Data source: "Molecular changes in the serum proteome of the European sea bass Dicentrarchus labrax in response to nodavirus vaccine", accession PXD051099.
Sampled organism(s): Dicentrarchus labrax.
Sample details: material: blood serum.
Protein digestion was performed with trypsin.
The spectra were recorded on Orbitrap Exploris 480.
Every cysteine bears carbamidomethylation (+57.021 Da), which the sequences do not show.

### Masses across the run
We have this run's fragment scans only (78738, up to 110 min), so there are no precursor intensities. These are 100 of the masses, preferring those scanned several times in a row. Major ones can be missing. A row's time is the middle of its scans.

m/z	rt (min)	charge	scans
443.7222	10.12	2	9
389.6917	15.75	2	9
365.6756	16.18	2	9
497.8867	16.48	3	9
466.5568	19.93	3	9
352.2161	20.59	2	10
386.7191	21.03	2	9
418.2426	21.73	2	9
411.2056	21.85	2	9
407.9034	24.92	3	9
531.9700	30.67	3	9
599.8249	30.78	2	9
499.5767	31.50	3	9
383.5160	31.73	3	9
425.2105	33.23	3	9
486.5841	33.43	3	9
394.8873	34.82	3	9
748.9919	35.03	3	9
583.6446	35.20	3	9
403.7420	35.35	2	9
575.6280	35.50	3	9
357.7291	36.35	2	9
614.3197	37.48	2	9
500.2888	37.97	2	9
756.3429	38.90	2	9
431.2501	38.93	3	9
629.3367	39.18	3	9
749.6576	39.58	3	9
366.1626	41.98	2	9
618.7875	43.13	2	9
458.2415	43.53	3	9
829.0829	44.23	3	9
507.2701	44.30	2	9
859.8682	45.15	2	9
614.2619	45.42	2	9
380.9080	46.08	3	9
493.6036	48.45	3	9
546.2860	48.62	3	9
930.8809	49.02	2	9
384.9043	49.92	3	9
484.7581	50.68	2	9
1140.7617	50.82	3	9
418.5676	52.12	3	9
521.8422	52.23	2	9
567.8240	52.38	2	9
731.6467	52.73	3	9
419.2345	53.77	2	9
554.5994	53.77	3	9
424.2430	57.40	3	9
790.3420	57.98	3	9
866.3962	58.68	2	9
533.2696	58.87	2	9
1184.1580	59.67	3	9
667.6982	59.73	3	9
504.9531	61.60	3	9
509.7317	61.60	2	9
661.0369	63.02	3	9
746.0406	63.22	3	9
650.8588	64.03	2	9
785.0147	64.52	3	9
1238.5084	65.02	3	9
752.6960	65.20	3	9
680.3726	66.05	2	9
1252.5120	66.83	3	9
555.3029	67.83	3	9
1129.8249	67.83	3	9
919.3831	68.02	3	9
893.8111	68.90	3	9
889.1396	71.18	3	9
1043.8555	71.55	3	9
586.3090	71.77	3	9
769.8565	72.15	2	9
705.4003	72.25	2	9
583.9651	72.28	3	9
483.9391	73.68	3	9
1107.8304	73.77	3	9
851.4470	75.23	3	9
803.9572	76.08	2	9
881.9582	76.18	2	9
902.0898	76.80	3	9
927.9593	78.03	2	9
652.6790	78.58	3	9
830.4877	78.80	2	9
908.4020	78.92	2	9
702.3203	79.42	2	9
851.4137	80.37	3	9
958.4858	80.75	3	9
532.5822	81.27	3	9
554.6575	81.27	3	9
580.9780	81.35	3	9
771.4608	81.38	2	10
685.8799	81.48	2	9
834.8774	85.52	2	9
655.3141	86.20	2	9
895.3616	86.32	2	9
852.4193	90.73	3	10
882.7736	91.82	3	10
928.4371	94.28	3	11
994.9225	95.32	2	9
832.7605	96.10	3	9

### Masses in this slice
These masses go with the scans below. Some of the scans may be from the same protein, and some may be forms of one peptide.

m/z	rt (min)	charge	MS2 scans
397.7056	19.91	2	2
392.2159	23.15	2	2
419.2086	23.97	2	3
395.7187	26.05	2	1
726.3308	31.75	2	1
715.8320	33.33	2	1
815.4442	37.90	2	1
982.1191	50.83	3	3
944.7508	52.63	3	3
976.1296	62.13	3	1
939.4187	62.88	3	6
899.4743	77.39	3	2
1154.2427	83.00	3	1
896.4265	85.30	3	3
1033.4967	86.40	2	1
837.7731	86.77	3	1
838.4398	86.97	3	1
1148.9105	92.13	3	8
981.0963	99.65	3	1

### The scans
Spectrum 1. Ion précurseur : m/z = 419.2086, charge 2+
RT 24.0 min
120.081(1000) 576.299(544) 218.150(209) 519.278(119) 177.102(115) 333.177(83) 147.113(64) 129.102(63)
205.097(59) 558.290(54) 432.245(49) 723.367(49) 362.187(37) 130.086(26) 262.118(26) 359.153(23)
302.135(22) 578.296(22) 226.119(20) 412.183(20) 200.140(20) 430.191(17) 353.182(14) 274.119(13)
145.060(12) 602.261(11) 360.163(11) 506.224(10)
Identified fragments: 147.11 -> y1, 218.15 -> y2, 333.18 -> y3, 432.25 -> y4, 519.28 -> y5, 576.30 -> y6, 723.37 -> y7, 362.19 -> y7^2+, 262.12 -> b3, 129.10 -> y1-18, 130.09 -> y1-17, 200.14 -> y2-18, 558.29 -> y6-18, 353.18 -> y7-18^2+, 602.26 -> b7-18, 145.06 -> internal GS, 177.10 -> internal GF-28, 205.10 -> internal GF, 302.14 -> internal SVD, 359.15 -> internal GSVD, 120.08 -> immonium F
Best candidate: GGFGSVDAK [99%]

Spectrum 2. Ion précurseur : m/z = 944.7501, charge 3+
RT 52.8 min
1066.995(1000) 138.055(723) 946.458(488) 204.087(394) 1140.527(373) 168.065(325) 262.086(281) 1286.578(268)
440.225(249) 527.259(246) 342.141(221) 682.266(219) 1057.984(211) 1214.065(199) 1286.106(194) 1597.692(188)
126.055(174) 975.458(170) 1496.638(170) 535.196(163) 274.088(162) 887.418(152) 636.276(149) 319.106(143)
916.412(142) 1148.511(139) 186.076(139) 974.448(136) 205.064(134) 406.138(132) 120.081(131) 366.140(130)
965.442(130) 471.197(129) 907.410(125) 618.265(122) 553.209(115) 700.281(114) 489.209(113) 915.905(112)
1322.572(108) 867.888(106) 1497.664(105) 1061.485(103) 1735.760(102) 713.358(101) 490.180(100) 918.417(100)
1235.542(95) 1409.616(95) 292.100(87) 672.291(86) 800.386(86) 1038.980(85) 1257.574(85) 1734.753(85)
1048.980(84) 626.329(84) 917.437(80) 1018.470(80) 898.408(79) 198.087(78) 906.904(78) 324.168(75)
Identified fragments: 440.23 -> y5, 527.26 -> y6, 626.33 -> y7, 713.36 -> y8, 800.39 -> y9, 887.42 -> y10, 974.45 -> y11, 1061.49 -> y12, 1148.51 -> y13, 1322.57 -> y15, 1409.62 -> y16, 1496.64 -> y17, 1734.75 -> y19, 867.89 -> y19^2+, 918.42 -> y20^2+, 1018.47 -> y22^2+, 1067.00 -> y23^2+, 1140.53 -> y24^2+, 1214.07 -> y25^2+, 1257.57 -> y26^2+, 1286.11 -> y27^2+, 262.09 -> b3, 319.11 -> b4, 406.14 -> b5, 553.21 -> b6, 700.28 -> b7, 1235.54 -> b12, 1597.69 -> b16, 1057.98 -> y23-18^2+, 198.09 -> b3-64, 342.14 -> b5-64, 489.21 -> b6-64, 535.20 -> b6-18, 636.28 -> b7-64, 682.27 -> b7-18, 205.06 -> internal GM[Oxidation], 324.17 -> internal VSH, 120.08 -> immonium F, 1735.76 -> y19 isotope
Best candidate: GGM[Oxidation]GSFFPSLTHTSSSSSSSSSSVSHVGGA [99%]

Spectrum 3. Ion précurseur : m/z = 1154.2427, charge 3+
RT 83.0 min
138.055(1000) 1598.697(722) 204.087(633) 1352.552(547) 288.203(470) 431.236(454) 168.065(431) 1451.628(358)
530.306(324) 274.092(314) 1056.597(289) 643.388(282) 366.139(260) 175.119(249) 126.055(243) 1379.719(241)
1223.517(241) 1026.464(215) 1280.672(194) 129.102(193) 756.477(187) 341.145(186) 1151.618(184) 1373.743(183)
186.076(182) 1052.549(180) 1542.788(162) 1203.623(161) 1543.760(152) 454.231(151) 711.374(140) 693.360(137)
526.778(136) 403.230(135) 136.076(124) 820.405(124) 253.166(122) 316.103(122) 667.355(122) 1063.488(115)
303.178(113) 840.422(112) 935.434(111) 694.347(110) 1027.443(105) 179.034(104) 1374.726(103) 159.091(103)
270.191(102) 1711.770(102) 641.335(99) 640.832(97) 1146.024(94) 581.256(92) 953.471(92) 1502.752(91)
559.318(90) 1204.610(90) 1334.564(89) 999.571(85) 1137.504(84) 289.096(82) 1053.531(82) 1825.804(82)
Identified fragments: 175.12 -> y1, 303.18 -> y2, 431.24 -> y3, 530.31 -> y4, 643.39 -> y5, 756.48 -> y6, 999.57 -> y8, 1056.60 -> y9, 1203.62 -> y10, 1373.74 -> y12, 270.19 -> b2, 667.36 -> b7, 953.47 -> b10, 1052.55 -> b11, 526.78 -> b11^2+, 1151.62 -> b12, 1280.67 -> b13, 640.83 -> b13^2+, 1379.72 -> b14, 1542.79 -> b15, 253.17 -> b2-17, 136.08 -> immonium Y, 159.09 -> immonium W, 641.34 -> b13^2+ isotope
Best candidate: IRPGGADSAQVVEVYCQQEGLM[Oxidation]GGWLLVQQR [99%]

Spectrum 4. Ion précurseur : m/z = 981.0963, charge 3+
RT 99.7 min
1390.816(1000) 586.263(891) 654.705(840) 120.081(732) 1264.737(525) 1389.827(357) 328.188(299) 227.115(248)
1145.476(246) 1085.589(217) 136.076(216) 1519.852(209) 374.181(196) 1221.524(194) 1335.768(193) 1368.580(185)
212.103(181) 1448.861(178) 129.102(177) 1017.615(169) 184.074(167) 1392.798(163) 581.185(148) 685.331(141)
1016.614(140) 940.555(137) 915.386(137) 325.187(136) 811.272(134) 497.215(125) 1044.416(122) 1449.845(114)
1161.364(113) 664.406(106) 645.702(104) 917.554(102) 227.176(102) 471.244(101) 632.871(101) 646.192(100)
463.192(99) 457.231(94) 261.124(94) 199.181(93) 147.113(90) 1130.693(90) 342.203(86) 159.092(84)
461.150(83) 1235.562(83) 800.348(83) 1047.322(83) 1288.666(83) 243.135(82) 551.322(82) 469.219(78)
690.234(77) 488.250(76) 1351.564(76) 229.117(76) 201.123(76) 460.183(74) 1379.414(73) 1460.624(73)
Identified fragments: 227.12 -> y2, 374.18 -> y3, 586.26 -> y5, 685.33 -> y6, 800.35 -> y7, 915.39 -> y8, 1044.42 -> y9, 1145.48 -> y10, 1460.62 -> y13, 463.19 -> b5, 1221.52 -> b13, 1368.58 -> b14, 1351.56 -> b14-17, 461.15 -> internal TEDD, 497.22 -> internal PDFH, 120.08 -> immonium F
Best candidate: SGFGNPFGDDLGGFLTDVTEDDVPDFHA [90%]

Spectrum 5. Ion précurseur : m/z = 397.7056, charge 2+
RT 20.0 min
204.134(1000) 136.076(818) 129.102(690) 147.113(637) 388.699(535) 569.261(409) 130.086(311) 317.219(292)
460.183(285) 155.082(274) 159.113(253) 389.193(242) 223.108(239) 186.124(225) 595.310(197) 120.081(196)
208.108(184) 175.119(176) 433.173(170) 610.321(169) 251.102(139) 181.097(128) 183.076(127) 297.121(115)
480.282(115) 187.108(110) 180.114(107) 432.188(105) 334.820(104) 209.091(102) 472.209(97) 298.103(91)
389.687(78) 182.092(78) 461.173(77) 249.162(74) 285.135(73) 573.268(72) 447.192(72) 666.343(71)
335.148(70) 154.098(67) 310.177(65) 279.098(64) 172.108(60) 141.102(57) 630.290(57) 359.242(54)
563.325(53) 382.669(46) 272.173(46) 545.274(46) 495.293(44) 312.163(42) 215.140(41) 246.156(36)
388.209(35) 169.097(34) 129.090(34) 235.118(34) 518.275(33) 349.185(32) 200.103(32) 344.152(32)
Identified fragments: 147.11 -> y1, 204.13 -> y2, 317.22 -> y3, 480.28 -> y4, 595.31 -> y5, 666.34 -> y6, 200.10 -> b2, 129.10 -> y1-18, 130.09 -> y1-17, 186.12 -> y2-18, 187.11 -> y2-17, 182.09 -> b2-18, 183.08 -> b2-17, 297.12 -> b3-18, 298.10 -> b3-17, 460.18 -> b4-18, 573.27 -> b5-18, 630.29 -> b6-18, 172.11 -> a2, 388.70 -> precursor-18^2+, 389.19 -> precursor-17^2+, 251.10 -> internal DY-28, 279.10 -> internal DY, 136.08 -> immonium Y
Best candidate: QADYIGK [99%]

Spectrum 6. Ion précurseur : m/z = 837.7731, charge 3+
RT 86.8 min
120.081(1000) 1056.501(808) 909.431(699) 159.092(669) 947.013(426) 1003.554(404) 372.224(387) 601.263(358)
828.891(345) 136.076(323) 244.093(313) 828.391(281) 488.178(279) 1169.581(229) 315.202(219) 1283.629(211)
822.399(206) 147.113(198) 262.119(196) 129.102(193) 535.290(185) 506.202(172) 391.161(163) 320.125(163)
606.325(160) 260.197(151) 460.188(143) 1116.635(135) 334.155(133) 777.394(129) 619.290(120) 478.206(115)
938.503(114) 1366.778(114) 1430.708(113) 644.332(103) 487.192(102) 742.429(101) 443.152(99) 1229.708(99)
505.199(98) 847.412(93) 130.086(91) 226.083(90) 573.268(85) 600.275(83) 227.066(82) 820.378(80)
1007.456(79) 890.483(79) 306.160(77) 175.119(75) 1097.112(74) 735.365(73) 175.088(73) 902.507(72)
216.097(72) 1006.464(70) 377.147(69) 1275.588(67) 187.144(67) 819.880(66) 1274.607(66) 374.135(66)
Identified fragments: 147.11 -> y1, 260.20 -> y2, 187.14 -> y3^2+, 902.51 -> y8, 1003.55 -> y9, 1116.64 -> y10, 1229.71 -> y11, 1366.78 -> y12, 947.01 -> y17^2+, 320.13 -> b3, 506.20 -> b4, 619.29 -> b5, 129.10 -> y1-18, 130.09 -> y1-17, 938.50 -> y17-17^2+, 478.21 -> a4, 120.08 -> immonium F, 159.09 -> immonium W
Best candidate: GDFWLGNQNLHLLTNQGETILK [99%]

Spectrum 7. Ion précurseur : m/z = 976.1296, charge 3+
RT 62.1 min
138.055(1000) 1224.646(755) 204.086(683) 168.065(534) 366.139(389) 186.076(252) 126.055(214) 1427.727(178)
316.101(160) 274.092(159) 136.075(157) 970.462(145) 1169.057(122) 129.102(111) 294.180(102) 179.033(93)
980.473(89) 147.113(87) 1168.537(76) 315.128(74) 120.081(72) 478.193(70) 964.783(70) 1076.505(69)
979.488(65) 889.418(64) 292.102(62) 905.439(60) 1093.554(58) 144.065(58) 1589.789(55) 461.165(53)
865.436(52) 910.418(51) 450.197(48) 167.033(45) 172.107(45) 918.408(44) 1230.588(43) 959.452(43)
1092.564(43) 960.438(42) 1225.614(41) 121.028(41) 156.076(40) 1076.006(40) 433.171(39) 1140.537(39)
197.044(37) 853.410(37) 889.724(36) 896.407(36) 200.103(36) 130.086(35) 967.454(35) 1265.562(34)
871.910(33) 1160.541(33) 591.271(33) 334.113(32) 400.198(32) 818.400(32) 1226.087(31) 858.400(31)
Identified fragments: 147.11 -> y1, 294.18 -> y2, 865.44 -> y8, 979.49 -> y9, 1092.56 -> y10, 853.41 -> y15^2+, 1076.01 -> y19^2+, 1168.54 -> y21^2+, 200.10 -> b2, 315.13 -> b3, 478.19 -> b4, 591.27 -> b5, 129.10 -> y1-18, 130.09 -> y1-17, 461.17 -> b4-17, 172.11 -> a2, 450.20 -> a4, 970.46 -> precursor-17^3+, 120.08 -> immonium F, 136.08 -> immonium Y, 1076.51 -> y19^2+ isotope
Best candidate: QADYIGKDCVAAYQNHLNGETNGLFK [90%]

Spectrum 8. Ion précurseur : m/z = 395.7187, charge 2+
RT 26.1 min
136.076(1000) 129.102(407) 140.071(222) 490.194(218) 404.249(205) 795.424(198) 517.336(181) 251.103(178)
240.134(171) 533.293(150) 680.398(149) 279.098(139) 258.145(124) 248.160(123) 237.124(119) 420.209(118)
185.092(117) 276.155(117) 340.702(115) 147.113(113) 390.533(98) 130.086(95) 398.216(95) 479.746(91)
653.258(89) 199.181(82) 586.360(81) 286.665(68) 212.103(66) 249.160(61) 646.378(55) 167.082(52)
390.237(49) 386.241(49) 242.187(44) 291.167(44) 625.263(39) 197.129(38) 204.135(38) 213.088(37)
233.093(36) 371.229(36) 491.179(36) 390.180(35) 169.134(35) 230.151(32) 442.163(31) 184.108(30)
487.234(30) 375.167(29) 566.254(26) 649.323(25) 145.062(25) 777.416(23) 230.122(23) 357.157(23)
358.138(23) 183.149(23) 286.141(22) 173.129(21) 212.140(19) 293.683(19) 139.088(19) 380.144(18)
Identified fragments: 147.11 -> y1, 248.16 -> y2, 420.21 -> y4, 533.29 -> y5, 646.38 -> y6, 145.06 -> b2, 258.15 -> b3, 371.23 -> b4, 129.10 -> y1-18, 130.09 -> y1-17, 240.13 -> b3-18, 230.15 -> a3
Best candidate: GSLLGDTK [98%]
Probable co-eluting peptide: TKCPIPVVSGK (3+), giving 204.14 -> y2, 291.17 -> y3, 390.18 -> b3, 390.24 -> y4, 487.23 -> b4, 586.36 -> y6

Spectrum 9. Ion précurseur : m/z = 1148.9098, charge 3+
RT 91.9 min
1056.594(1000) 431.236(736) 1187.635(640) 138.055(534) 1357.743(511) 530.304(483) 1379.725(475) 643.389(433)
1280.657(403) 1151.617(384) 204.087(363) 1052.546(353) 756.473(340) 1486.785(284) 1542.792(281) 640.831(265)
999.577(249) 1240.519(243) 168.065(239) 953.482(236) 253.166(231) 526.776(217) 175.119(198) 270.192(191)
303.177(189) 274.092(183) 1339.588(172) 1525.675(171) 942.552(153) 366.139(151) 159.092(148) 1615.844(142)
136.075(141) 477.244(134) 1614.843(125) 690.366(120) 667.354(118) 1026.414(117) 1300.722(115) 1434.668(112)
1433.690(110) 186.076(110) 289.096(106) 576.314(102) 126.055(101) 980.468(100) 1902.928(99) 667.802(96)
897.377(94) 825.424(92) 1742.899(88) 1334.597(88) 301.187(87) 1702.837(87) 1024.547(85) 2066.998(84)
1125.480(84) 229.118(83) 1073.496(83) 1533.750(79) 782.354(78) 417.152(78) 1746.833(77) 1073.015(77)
Relative to scan 3, the neutral mass is about 16.00 Da lighter. Shared peaks include scan 3's y1, y2, y3, y4, y5, y6, y8 and y9. Shifted by that mass: that scan's y10 to 1187.64, y12 to 1357.74.
Identified fragments: 175.12 -> y1, 303.18 -> y2, 431.24 -> y3, 530.30 -> y4, 643.39 -> y5, 756.47 -> y6, 942.55 -> y7, 999.58 -> y8, 1056.59 -> y9, 1187.64 -> y10, 1300.72 -> y11, 1357.74 -> y12, 1486.79 -> y13, 1614.84 -> y14, 1742.90 -> y15, 1902.93 -> y16, 270.19 -> b2, 667.35 -> b7, 825.42 -> b9, 953.48 -> b10, 477.24 -> b10^2+, 1052.55 -> b11, 526.78 -> b11^2+, 1151.62 -> b12, 576.31 -> b12^2+, 1280.66 -> b13, 640.83 -> b13^2+, 1379.73 -> b14, 690.37 -> b14^2+, 1542.79 -> b15, 1702.84 -> b16, 1073.02 -> b20^2+, 253.17 -> b2-17, 1024.55 -> a11, 229.12 -> internal VE, 289.10 -> internal CQ, 417.15 -> internal CQQ, 136.08 -> immonium Y, 159.09 -> immonium W, 1615.84 -> y14 isotope
Best candidate: IRPGGADSAQVVEVYCQQEGLMGGWLLVQQR [99%]
Probable co-eluting peptide: ILAYYHTNDNEVVSDSVWVDVEDSCMGSLK (3+), giving 782.35 -> y7, 897.38 -> y8, 1240.52 -> y11, 1334.60 -> b11, 1339.59 -> y12, 1525.68 -> y13

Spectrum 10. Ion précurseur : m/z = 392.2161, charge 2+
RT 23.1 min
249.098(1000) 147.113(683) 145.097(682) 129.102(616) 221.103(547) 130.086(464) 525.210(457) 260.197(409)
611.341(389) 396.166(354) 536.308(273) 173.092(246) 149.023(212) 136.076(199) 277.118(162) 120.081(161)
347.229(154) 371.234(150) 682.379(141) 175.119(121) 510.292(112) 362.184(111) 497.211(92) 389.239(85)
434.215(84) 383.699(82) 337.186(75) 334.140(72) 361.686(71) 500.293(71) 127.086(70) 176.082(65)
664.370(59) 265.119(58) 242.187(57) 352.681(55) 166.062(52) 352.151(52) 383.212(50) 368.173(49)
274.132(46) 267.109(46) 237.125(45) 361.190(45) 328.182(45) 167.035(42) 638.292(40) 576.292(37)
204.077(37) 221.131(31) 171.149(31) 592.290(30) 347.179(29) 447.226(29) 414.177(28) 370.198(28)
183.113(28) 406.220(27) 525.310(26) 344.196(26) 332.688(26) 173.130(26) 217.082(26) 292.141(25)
Identified fragments: 147.11 -> y1, 260.20 -> y2, 347.23 -> y3, 510.29 -> y4, 611.34 -> y5, 682.38 -> y6, 173.09 -> b2, 129.10 -> y1-18, 130.09 -> y1-17, 242.19 -> y2-18, 664.37 -> y6-18, 332.69 -> y6-18^2+, 145.10 -> a2, 383.21 -> precursor-18^2+, 383.70 -> precursor-17^2+, 334.14 -> internal TYS-18, 352.15 -> internal TYS, 136.08 -> immonium Y
Best candidate: TATYSLK [99%]

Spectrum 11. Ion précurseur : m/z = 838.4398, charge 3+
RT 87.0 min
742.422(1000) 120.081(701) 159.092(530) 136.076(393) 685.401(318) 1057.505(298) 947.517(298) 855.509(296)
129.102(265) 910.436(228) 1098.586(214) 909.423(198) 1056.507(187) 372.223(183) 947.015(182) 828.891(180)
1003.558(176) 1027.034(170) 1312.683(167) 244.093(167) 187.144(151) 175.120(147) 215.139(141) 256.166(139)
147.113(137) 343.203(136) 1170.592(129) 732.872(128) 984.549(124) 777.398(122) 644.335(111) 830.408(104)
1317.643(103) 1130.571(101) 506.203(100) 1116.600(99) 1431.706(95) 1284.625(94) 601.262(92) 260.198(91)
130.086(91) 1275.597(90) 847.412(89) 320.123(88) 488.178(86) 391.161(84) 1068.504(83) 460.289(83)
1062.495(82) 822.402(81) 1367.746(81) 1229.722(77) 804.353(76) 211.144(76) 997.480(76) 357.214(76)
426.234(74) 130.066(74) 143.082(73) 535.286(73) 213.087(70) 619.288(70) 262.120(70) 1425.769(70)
Identified fragments: 147.11 -> y1, 260.20 -> y2, 187.14 -> y3^2+, 1229.72 -> y11, 947.02 -> y17^2+, 320.12 -> b3, 506.20 -> b4, 619.29 -> b5, 129.10 -> y1-18, 130.09 -> y1-17, 120.08 -> immonium F, 159.09 -> immonium W, 947.52 -> y17^2+ isotope
Best candidate: GDFWLGNQNLHLLTNQGETILK picked at isotope +2 [90%]

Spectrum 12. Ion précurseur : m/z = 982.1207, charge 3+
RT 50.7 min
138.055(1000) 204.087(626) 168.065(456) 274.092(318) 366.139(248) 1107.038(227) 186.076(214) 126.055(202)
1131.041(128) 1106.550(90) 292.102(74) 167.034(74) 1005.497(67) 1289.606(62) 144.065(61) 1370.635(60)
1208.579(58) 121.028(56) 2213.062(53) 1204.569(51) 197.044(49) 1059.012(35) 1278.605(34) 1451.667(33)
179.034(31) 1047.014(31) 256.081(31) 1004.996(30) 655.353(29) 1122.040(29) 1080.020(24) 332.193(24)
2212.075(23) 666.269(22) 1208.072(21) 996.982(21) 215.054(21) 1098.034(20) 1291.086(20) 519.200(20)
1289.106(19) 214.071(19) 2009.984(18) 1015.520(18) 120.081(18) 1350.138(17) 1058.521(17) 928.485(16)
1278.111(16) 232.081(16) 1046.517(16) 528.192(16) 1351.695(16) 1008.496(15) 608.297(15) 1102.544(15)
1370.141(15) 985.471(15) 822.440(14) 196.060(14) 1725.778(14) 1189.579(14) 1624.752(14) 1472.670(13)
Identified fragments: 332.19 -> y4, 655.35 -> y7, 928.49 -> y10, 1015.52 -> y11, 1102.54 -> y12, 1189.58 -> y13, 1624.75 -> y18, 1725.78 -> y19, 1131.04 -> y24^2+, 1204.57 -> y25^2+, 1278.11 -> y26^2+, 1350.14 -> y28^2+, 1122.04 -> y24-18^2+, 519.20 -> b6-18, 666.27 -> b7-18, 1472.67 -> precursor^2+, 120.08 -> immonium F, 1278.61 -> y26^2+ isotope
Best candidate: GGMGSFFPSLTHTSSSSSSSSSSVSHVGGAK [90%]

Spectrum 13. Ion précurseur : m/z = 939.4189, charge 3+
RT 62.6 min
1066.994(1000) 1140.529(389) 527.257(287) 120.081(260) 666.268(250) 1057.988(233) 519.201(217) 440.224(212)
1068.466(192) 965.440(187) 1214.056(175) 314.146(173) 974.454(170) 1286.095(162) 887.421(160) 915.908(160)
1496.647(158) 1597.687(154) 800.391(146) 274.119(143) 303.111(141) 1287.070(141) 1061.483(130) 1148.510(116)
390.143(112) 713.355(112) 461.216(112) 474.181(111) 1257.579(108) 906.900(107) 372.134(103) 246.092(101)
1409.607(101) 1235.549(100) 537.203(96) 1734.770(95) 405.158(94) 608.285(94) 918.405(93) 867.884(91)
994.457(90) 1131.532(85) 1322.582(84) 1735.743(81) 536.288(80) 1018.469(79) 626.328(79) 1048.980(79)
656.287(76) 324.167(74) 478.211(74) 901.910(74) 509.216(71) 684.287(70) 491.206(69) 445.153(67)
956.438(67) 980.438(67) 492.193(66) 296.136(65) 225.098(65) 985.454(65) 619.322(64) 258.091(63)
Against scan 2, this peptide measures about 15.99 Da lighter. The peaks in common include scan 2's y19^2+, y20^2+, y22^2+, y23^2+, y24^2+, y25^2+, y26^2+ and y27^2+. Shifted by that mass: that scan's b3 to 246.09, b4 to 303.11, b5 to 390.14, b6 to 537.20, b7 to 684.29.
Identified fragments: 440.22 -> y5, 527.26 -> y6, 626.33 -> y7, 713.36 -> y8, 800.39 -> y9, 887.42 -> y10, 974.45 -> y11, 1061.48 -> y12, 1148.51 -> y13, 1235.55 -> y14, 1322.58 -> y15, 1409.61 -> y16, 1496.65 -> y17, 1597.69 -> y18, 1734.77 -> y19, 867.88 -> y19^2+, 918.41 -> y20^2+, 1018.47 -> y22^2+, 1066.99 -> y23^2+, 1140.53 -> y24^2+, 1214.06 -> y25^2+, 1257.58 -> y26^2+, 1286.10 -> y27^2+, 246.09 -> b3, 303.11 -> b4, 390.14 -> b5, 537.20 -> b6, 684.29 -> b7, 956.44 -> y11-18, 1057.99 -> y23-18^2+, 1131.53 -> y24-18^2+, 372.13 -> b5-18, 519.20 -> b6-18, 666.27 -> b7-18, 509.22 -> a6, 656.29 -> a7, 225.10 -> internal SH, 324.17 -> internal VSH, 120.08 -> immonium F
Best candidate: GGMGSFFPSLTHTSSSSSSSSSSVSHVGGA [99%]

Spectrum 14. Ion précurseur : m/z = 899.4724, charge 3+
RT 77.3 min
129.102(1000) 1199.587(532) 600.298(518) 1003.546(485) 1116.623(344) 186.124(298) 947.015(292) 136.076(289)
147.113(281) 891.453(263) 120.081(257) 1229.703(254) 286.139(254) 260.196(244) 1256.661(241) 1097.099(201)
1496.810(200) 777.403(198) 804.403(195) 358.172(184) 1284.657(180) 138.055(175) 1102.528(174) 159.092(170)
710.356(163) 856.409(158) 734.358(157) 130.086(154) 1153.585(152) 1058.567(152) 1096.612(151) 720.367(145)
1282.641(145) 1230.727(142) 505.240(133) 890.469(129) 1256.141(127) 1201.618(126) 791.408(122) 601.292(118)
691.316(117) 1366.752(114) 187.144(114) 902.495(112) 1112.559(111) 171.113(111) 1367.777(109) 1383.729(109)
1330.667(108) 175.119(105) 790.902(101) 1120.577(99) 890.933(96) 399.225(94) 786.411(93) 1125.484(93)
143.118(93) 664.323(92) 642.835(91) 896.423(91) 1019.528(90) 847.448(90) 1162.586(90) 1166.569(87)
Relative to scan 6, the neutral mass is about 185.10 Da heavier. Shared peaks include scan 6's y2, y3^2+, y8, y9, y10, y11, y12 and y17^2+. Moved by the same mass: scan 6's b4 to 691.32 (b6 here), b5 to 804.40 (b7 here).
Identified fragments: 147.11 -> y1, 260.20 -> y2, 187.14 -> y3^2+, 902.50 -> y8, 1003.55 -> y9, 1116.62 -> y10, 1229.70 -> y11, 1366.75 -> y12, 947.02 -> y17^2+, 1256.14 -> y22^2+, 186.12 -> b2, 358.17 -> b4, 505.24 -> b5, 691.32 -> b6, 804.40 -> b7, 1330.67 -> b12, 734.36 -> b13^2+, 790.90 -> b14^2+, 847.45 -> b15^2+, 1162.59 -> b21^2+, 129.10 -> y1-18, 130.09 -> y1-17, 1153.59 -> b21-18^2+, 120.08 -> immonium F, 159.09 -> immonium W, 791.41 -> b14^2+ isotope
Best candidate: GKGDFWLGNQNLHLLTNQGETILK [99%]

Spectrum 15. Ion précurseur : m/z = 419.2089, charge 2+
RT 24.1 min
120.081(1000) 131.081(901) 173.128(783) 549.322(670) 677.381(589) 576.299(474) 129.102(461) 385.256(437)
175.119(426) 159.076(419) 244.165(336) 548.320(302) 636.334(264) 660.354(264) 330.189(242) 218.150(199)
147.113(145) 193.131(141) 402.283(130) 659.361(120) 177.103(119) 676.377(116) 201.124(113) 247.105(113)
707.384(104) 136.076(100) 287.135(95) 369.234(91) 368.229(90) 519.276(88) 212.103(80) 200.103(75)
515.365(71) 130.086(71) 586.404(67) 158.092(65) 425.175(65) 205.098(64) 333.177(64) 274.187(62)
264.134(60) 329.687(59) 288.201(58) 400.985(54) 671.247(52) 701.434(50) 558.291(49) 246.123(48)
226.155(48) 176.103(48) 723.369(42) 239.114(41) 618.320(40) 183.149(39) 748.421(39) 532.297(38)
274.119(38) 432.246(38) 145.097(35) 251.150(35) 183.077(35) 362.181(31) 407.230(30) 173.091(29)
Same precursor as scan 1 and at about the same time. Recurring here: that scan's y1, y2, y3, y4, y5, y6 and y7.
Identified fragments: 147.11 -> y1, 218.15 -> y2, 333.18 -> y3, 432.25 -> y4, 519.28 -> y5, 576.30 -> y6, 723.37 -> y7, 129.10 -> y1-18, 130.09 -> y1-17, 201.12 -> y2-17, 558.29 -> y6-18, 120.08 -> immonium F
Best candidate: GGFGSVDAK [99%]

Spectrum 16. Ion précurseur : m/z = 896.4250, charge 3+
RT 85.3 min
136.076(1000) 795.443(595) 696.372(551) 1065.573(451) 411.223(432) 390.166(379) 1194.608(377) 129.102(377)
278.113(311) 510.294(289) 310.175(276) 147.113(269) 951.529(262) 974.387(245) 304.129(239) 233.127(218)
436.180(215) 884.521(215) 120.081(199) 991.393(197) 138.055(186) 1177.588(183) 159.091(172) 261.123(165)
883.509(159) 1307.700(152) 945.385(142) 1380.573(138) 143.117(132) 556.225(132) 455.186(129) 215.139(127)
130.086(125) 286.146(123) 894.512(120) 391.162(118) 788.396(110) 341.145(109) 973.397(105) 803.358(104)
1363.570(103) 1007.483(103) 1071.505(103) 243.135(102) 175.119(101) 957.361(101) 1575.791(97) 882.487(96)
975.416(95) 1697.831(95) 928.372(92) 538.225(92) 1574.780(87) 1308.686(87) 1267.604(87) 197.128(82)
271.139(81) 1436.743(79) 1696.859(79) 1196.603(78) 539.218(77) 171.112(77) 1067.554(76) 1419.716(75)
Identified fragments: 147.11 -> y1, 310.18 -> y2, 411.22 -> y3, 510.29 -> y4, 696.37 -> y5, 795.44 -> y6, 894.51 -> y7, 951.53 -> y8, 1065.57 -> y9, 1194.61 -> y10, 1307.70 -> y11, 1436.74 -> y12, 1696.86 -> y14, 436.18 -> b4, 1380.57 -> b12, 129.10 -> y1-18, 130.09 -> y1-17, 1177.59 -> y10-17, 1419.72 -> y12-17, 304.13 -> b3-18, 973.40 -> b9-18, 974.39 -> b9-17, 215.14 -> internal EI-28, 233.13 -> internal PY-28, 243.14 -> internal EI, 261.12 -> internal PY, 271.14 -> internal NGV, 278.11 -> internal YN, 341.15 -> internal NPE, 390.17 -> internal PYE, 455.19 -> internal NPEN, 136.08 -> immonium Y, 159.09 -> immonium W
Best candidate: GTYNPENNTPYEIENGVVWVTYK [99%]

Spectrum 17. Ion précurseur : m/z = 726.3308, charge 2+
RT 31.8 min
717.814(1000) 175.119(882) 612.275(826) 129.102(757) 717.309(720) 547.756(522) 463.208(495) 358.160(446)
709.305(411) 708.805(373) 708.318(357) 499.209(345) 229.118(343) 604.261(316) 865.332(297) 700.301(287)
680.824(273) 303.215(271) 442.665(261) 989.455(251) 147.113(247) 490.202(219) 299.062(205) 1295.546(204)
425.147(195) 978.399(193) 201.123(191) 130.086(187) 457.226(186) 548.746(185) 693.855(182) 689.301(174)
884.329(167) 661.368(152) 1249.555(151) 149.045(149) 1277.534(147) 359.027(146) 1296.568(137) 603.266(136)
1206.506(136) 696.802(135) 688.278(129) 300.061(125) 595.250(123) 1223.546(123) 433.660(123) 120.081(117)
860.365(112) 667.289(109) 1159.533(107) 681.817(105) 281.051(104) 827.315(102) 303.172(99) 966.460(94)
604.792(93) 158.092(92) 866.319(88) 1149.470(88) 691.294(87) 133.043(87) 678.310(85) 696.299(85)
Identified fragments: nothing assigned
Best candidate: no peptide assigned

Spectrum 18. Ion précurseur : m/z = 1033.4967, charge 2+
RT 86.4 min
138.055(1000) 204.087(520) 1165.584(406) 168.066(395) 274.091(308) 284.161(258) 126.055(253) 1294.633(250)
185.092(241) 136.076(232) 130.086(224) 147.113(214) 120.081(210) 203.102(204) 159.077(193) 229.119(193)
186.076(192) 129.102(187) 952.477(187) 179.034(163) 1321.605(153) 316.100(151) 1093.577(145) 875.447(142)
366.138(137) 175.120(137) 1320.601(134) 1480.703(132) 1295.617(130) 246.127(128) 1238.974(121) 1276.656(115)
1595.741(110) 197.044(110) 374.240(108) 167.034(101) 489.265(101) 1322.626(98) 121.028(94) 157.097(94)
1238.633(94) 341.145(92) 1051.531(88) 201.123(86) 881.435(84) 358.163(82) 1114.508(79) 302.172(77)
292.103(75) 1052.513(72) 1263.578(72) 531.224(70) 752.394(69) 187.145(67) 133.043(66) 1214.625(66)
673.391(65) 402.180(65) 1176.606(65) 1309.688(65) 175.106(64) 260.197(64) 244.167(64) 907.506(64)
Identified fragments: 175.12 -> y1, 752.39 -> y6, 881.44 -> y7, 952.48 -> y8, 1051.53 -> y9, 1165.58 -> y11, 1294.63 -> y12, 1480.70 -> y13, 1595.74 -> y14, 229.12 -> b2, 1114.51 -> b10, 201.12 -> a2, 358.16 -> internal LED, 136.08 -> immonium Y
Best candidate: VELEDWEGGVAEAEYTIR [90%]

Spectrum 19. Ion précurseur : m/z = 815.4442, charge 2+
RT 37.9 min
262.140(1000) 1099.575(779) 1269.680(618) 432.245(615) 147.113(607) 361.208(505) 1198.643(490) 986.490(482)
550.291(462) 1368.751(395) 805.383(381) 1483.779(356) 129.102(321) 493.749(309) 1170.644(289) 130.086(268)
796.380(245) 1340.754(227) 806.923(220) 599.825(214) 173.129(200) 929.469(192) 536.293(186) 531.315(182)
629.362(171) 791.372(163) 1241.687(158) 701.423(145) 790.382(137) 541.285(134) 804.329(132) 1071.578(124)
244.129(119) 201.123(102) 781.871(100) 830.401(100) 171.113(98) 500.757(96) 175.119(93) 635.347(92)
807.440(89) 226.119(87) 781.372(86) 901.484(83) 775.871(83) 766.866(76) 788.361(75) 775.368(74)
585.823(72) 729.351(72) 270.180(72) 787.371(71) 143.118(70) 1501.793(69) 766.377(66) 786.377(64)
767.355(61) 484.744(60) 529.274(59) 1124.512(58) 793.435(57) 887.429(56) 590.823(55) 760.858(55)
Identified fragments: 147.11 -> y1, 262.14 -> y2, 361.21 -> y3, 432.25 -> y4, 531.32 -> y5, 701.42 -> y7, 629.36 -> y12^2+, 201.12 -> b2, 529.27 -> b5, 729.35 -> b7, 830.40 -> b8, 929.47 -> b9, 986.49 -> b10, 493.75 -> b10^2+, 1099.58 -> b11, 550.29 -> b11^2+, 1198.64 -> b12, 599.83 -> b12^2+, 1269.68 -> b13, 635.35 -> b13^2+, 1368.75 -> b14, 1483.78 -> b15, 129.10 -> y1-18, 130.09 -> y1-17, 244.13 -> y2-18, 484.74 -> b10-18^2+, 541.29 -> b11-18^2+, 590.82 -> b12-18^2+, 173.13 -> a2, 1071.58 -> a11, 1170.64 -> a12, 1241.69 -> a13, 1340.75 -> a14, 143.12 -> internal GL-28, 171.11 -> internal GL, 270.18 -> internal VGL
Best candidate: VTGDREATVGLVAVDK [75%]

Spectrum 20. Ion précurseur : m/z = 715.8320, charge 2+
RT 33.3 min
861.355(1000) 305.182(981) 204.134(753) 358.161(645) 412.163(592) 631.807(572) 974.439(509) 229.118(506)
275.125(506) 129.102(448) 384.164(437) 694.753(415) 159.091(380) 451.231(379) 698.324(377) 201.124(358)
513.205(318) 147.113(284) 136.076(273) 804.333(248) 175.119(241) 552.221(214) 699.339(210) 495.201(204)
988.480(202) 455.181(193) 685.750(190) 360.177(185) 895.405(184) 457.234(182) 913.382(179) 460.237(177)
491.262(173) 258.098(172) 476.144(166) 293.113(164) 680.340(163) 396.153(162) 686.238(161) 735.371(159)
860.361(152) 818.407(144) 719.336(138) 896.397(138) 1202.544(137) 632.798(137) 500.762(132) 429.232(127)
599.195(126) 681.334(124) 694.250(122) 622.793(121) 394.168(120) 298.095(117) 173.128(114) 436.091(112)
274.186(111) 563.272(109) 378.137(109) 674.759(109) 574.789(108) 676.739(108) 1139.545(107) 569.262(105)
Identified fragments: 175.12 -> y1, 804.33 -> y7, 861.36 -> y8, 974.44 -> y9, 1202.54 -> y11, 229.12 -> b2, 358.16 -> b3, 457.23 -> b4, 201.12 -> a2, 429.23 -> a4
Best candidate: VEEVIGGGPECQ[Deamidated]R [90%]

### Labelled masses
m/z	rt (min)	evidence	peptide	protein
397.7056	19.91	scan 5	QADYIGK	fga
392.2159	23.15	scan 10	TATYSLK	fga
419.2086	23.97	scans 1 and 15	GGFGSVDAK	fga
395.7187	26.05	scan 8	GSLLGDTK	fga
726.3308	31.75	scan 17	not assigned	-
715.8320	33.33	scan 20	VEEVIGGGPECQ[Deamidated]R	fga
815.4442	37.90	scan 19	VTGDREATVGLVAVDK (uncertain)	-
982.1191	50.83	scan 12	GGMGSFFPSLTHTSSSSSSSSSSVSHVGGAK	fga
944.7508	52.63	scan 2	GGM[Oxidation]GSFFPSLTHTSSSSSSSSSSVSHVGGA	fga
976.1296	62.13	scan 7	QADYIGKDCVAAYQNHLNGETNGLFK	fga
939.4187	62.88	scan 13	GGMGSFFPSLTHTSSSSSSSSSSVSHVGGA	fga
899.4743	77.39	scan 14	GKGDFWLGNQNLHLLTNQGETILK	fga
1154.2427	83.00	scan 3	IRPGGADSAQVVEVYCQQEGLM[Oxidation]GGWLLVQQR	fga
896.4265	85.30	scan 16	GTYNPENNTPYEIENGVVWVTYK	fga
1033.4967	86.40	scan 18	VELEDWEGGVAEAEYTIR	fga
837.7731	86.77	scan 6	GDFWLGNQNLHLLTNQGETILK	fga
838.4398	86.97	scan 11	GDFWLGNQNLHLLTNQGETILK picked at isotope +2	fga
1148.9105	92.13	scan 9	IRPGGADSAQVVEVYCQQEGLMGGWLLVQQR	fga
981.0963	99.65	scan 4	SGFGNPFGDDLGGFLTDVTEDDVPDFHA	fga

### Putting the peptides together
- Scans 1, 2, 3, 4, 5, 6, 7, 8, 9, 10, 11, 12, 13, 14, 15, 16, 18 and 20: 14 peptides of Fibrinogen C-terminal domain-containing protein (fga, A0A8C4DM08). These scans cover residues 358-370, 377-443, 454-510, 526-576 and 656-685 of its 696 residues.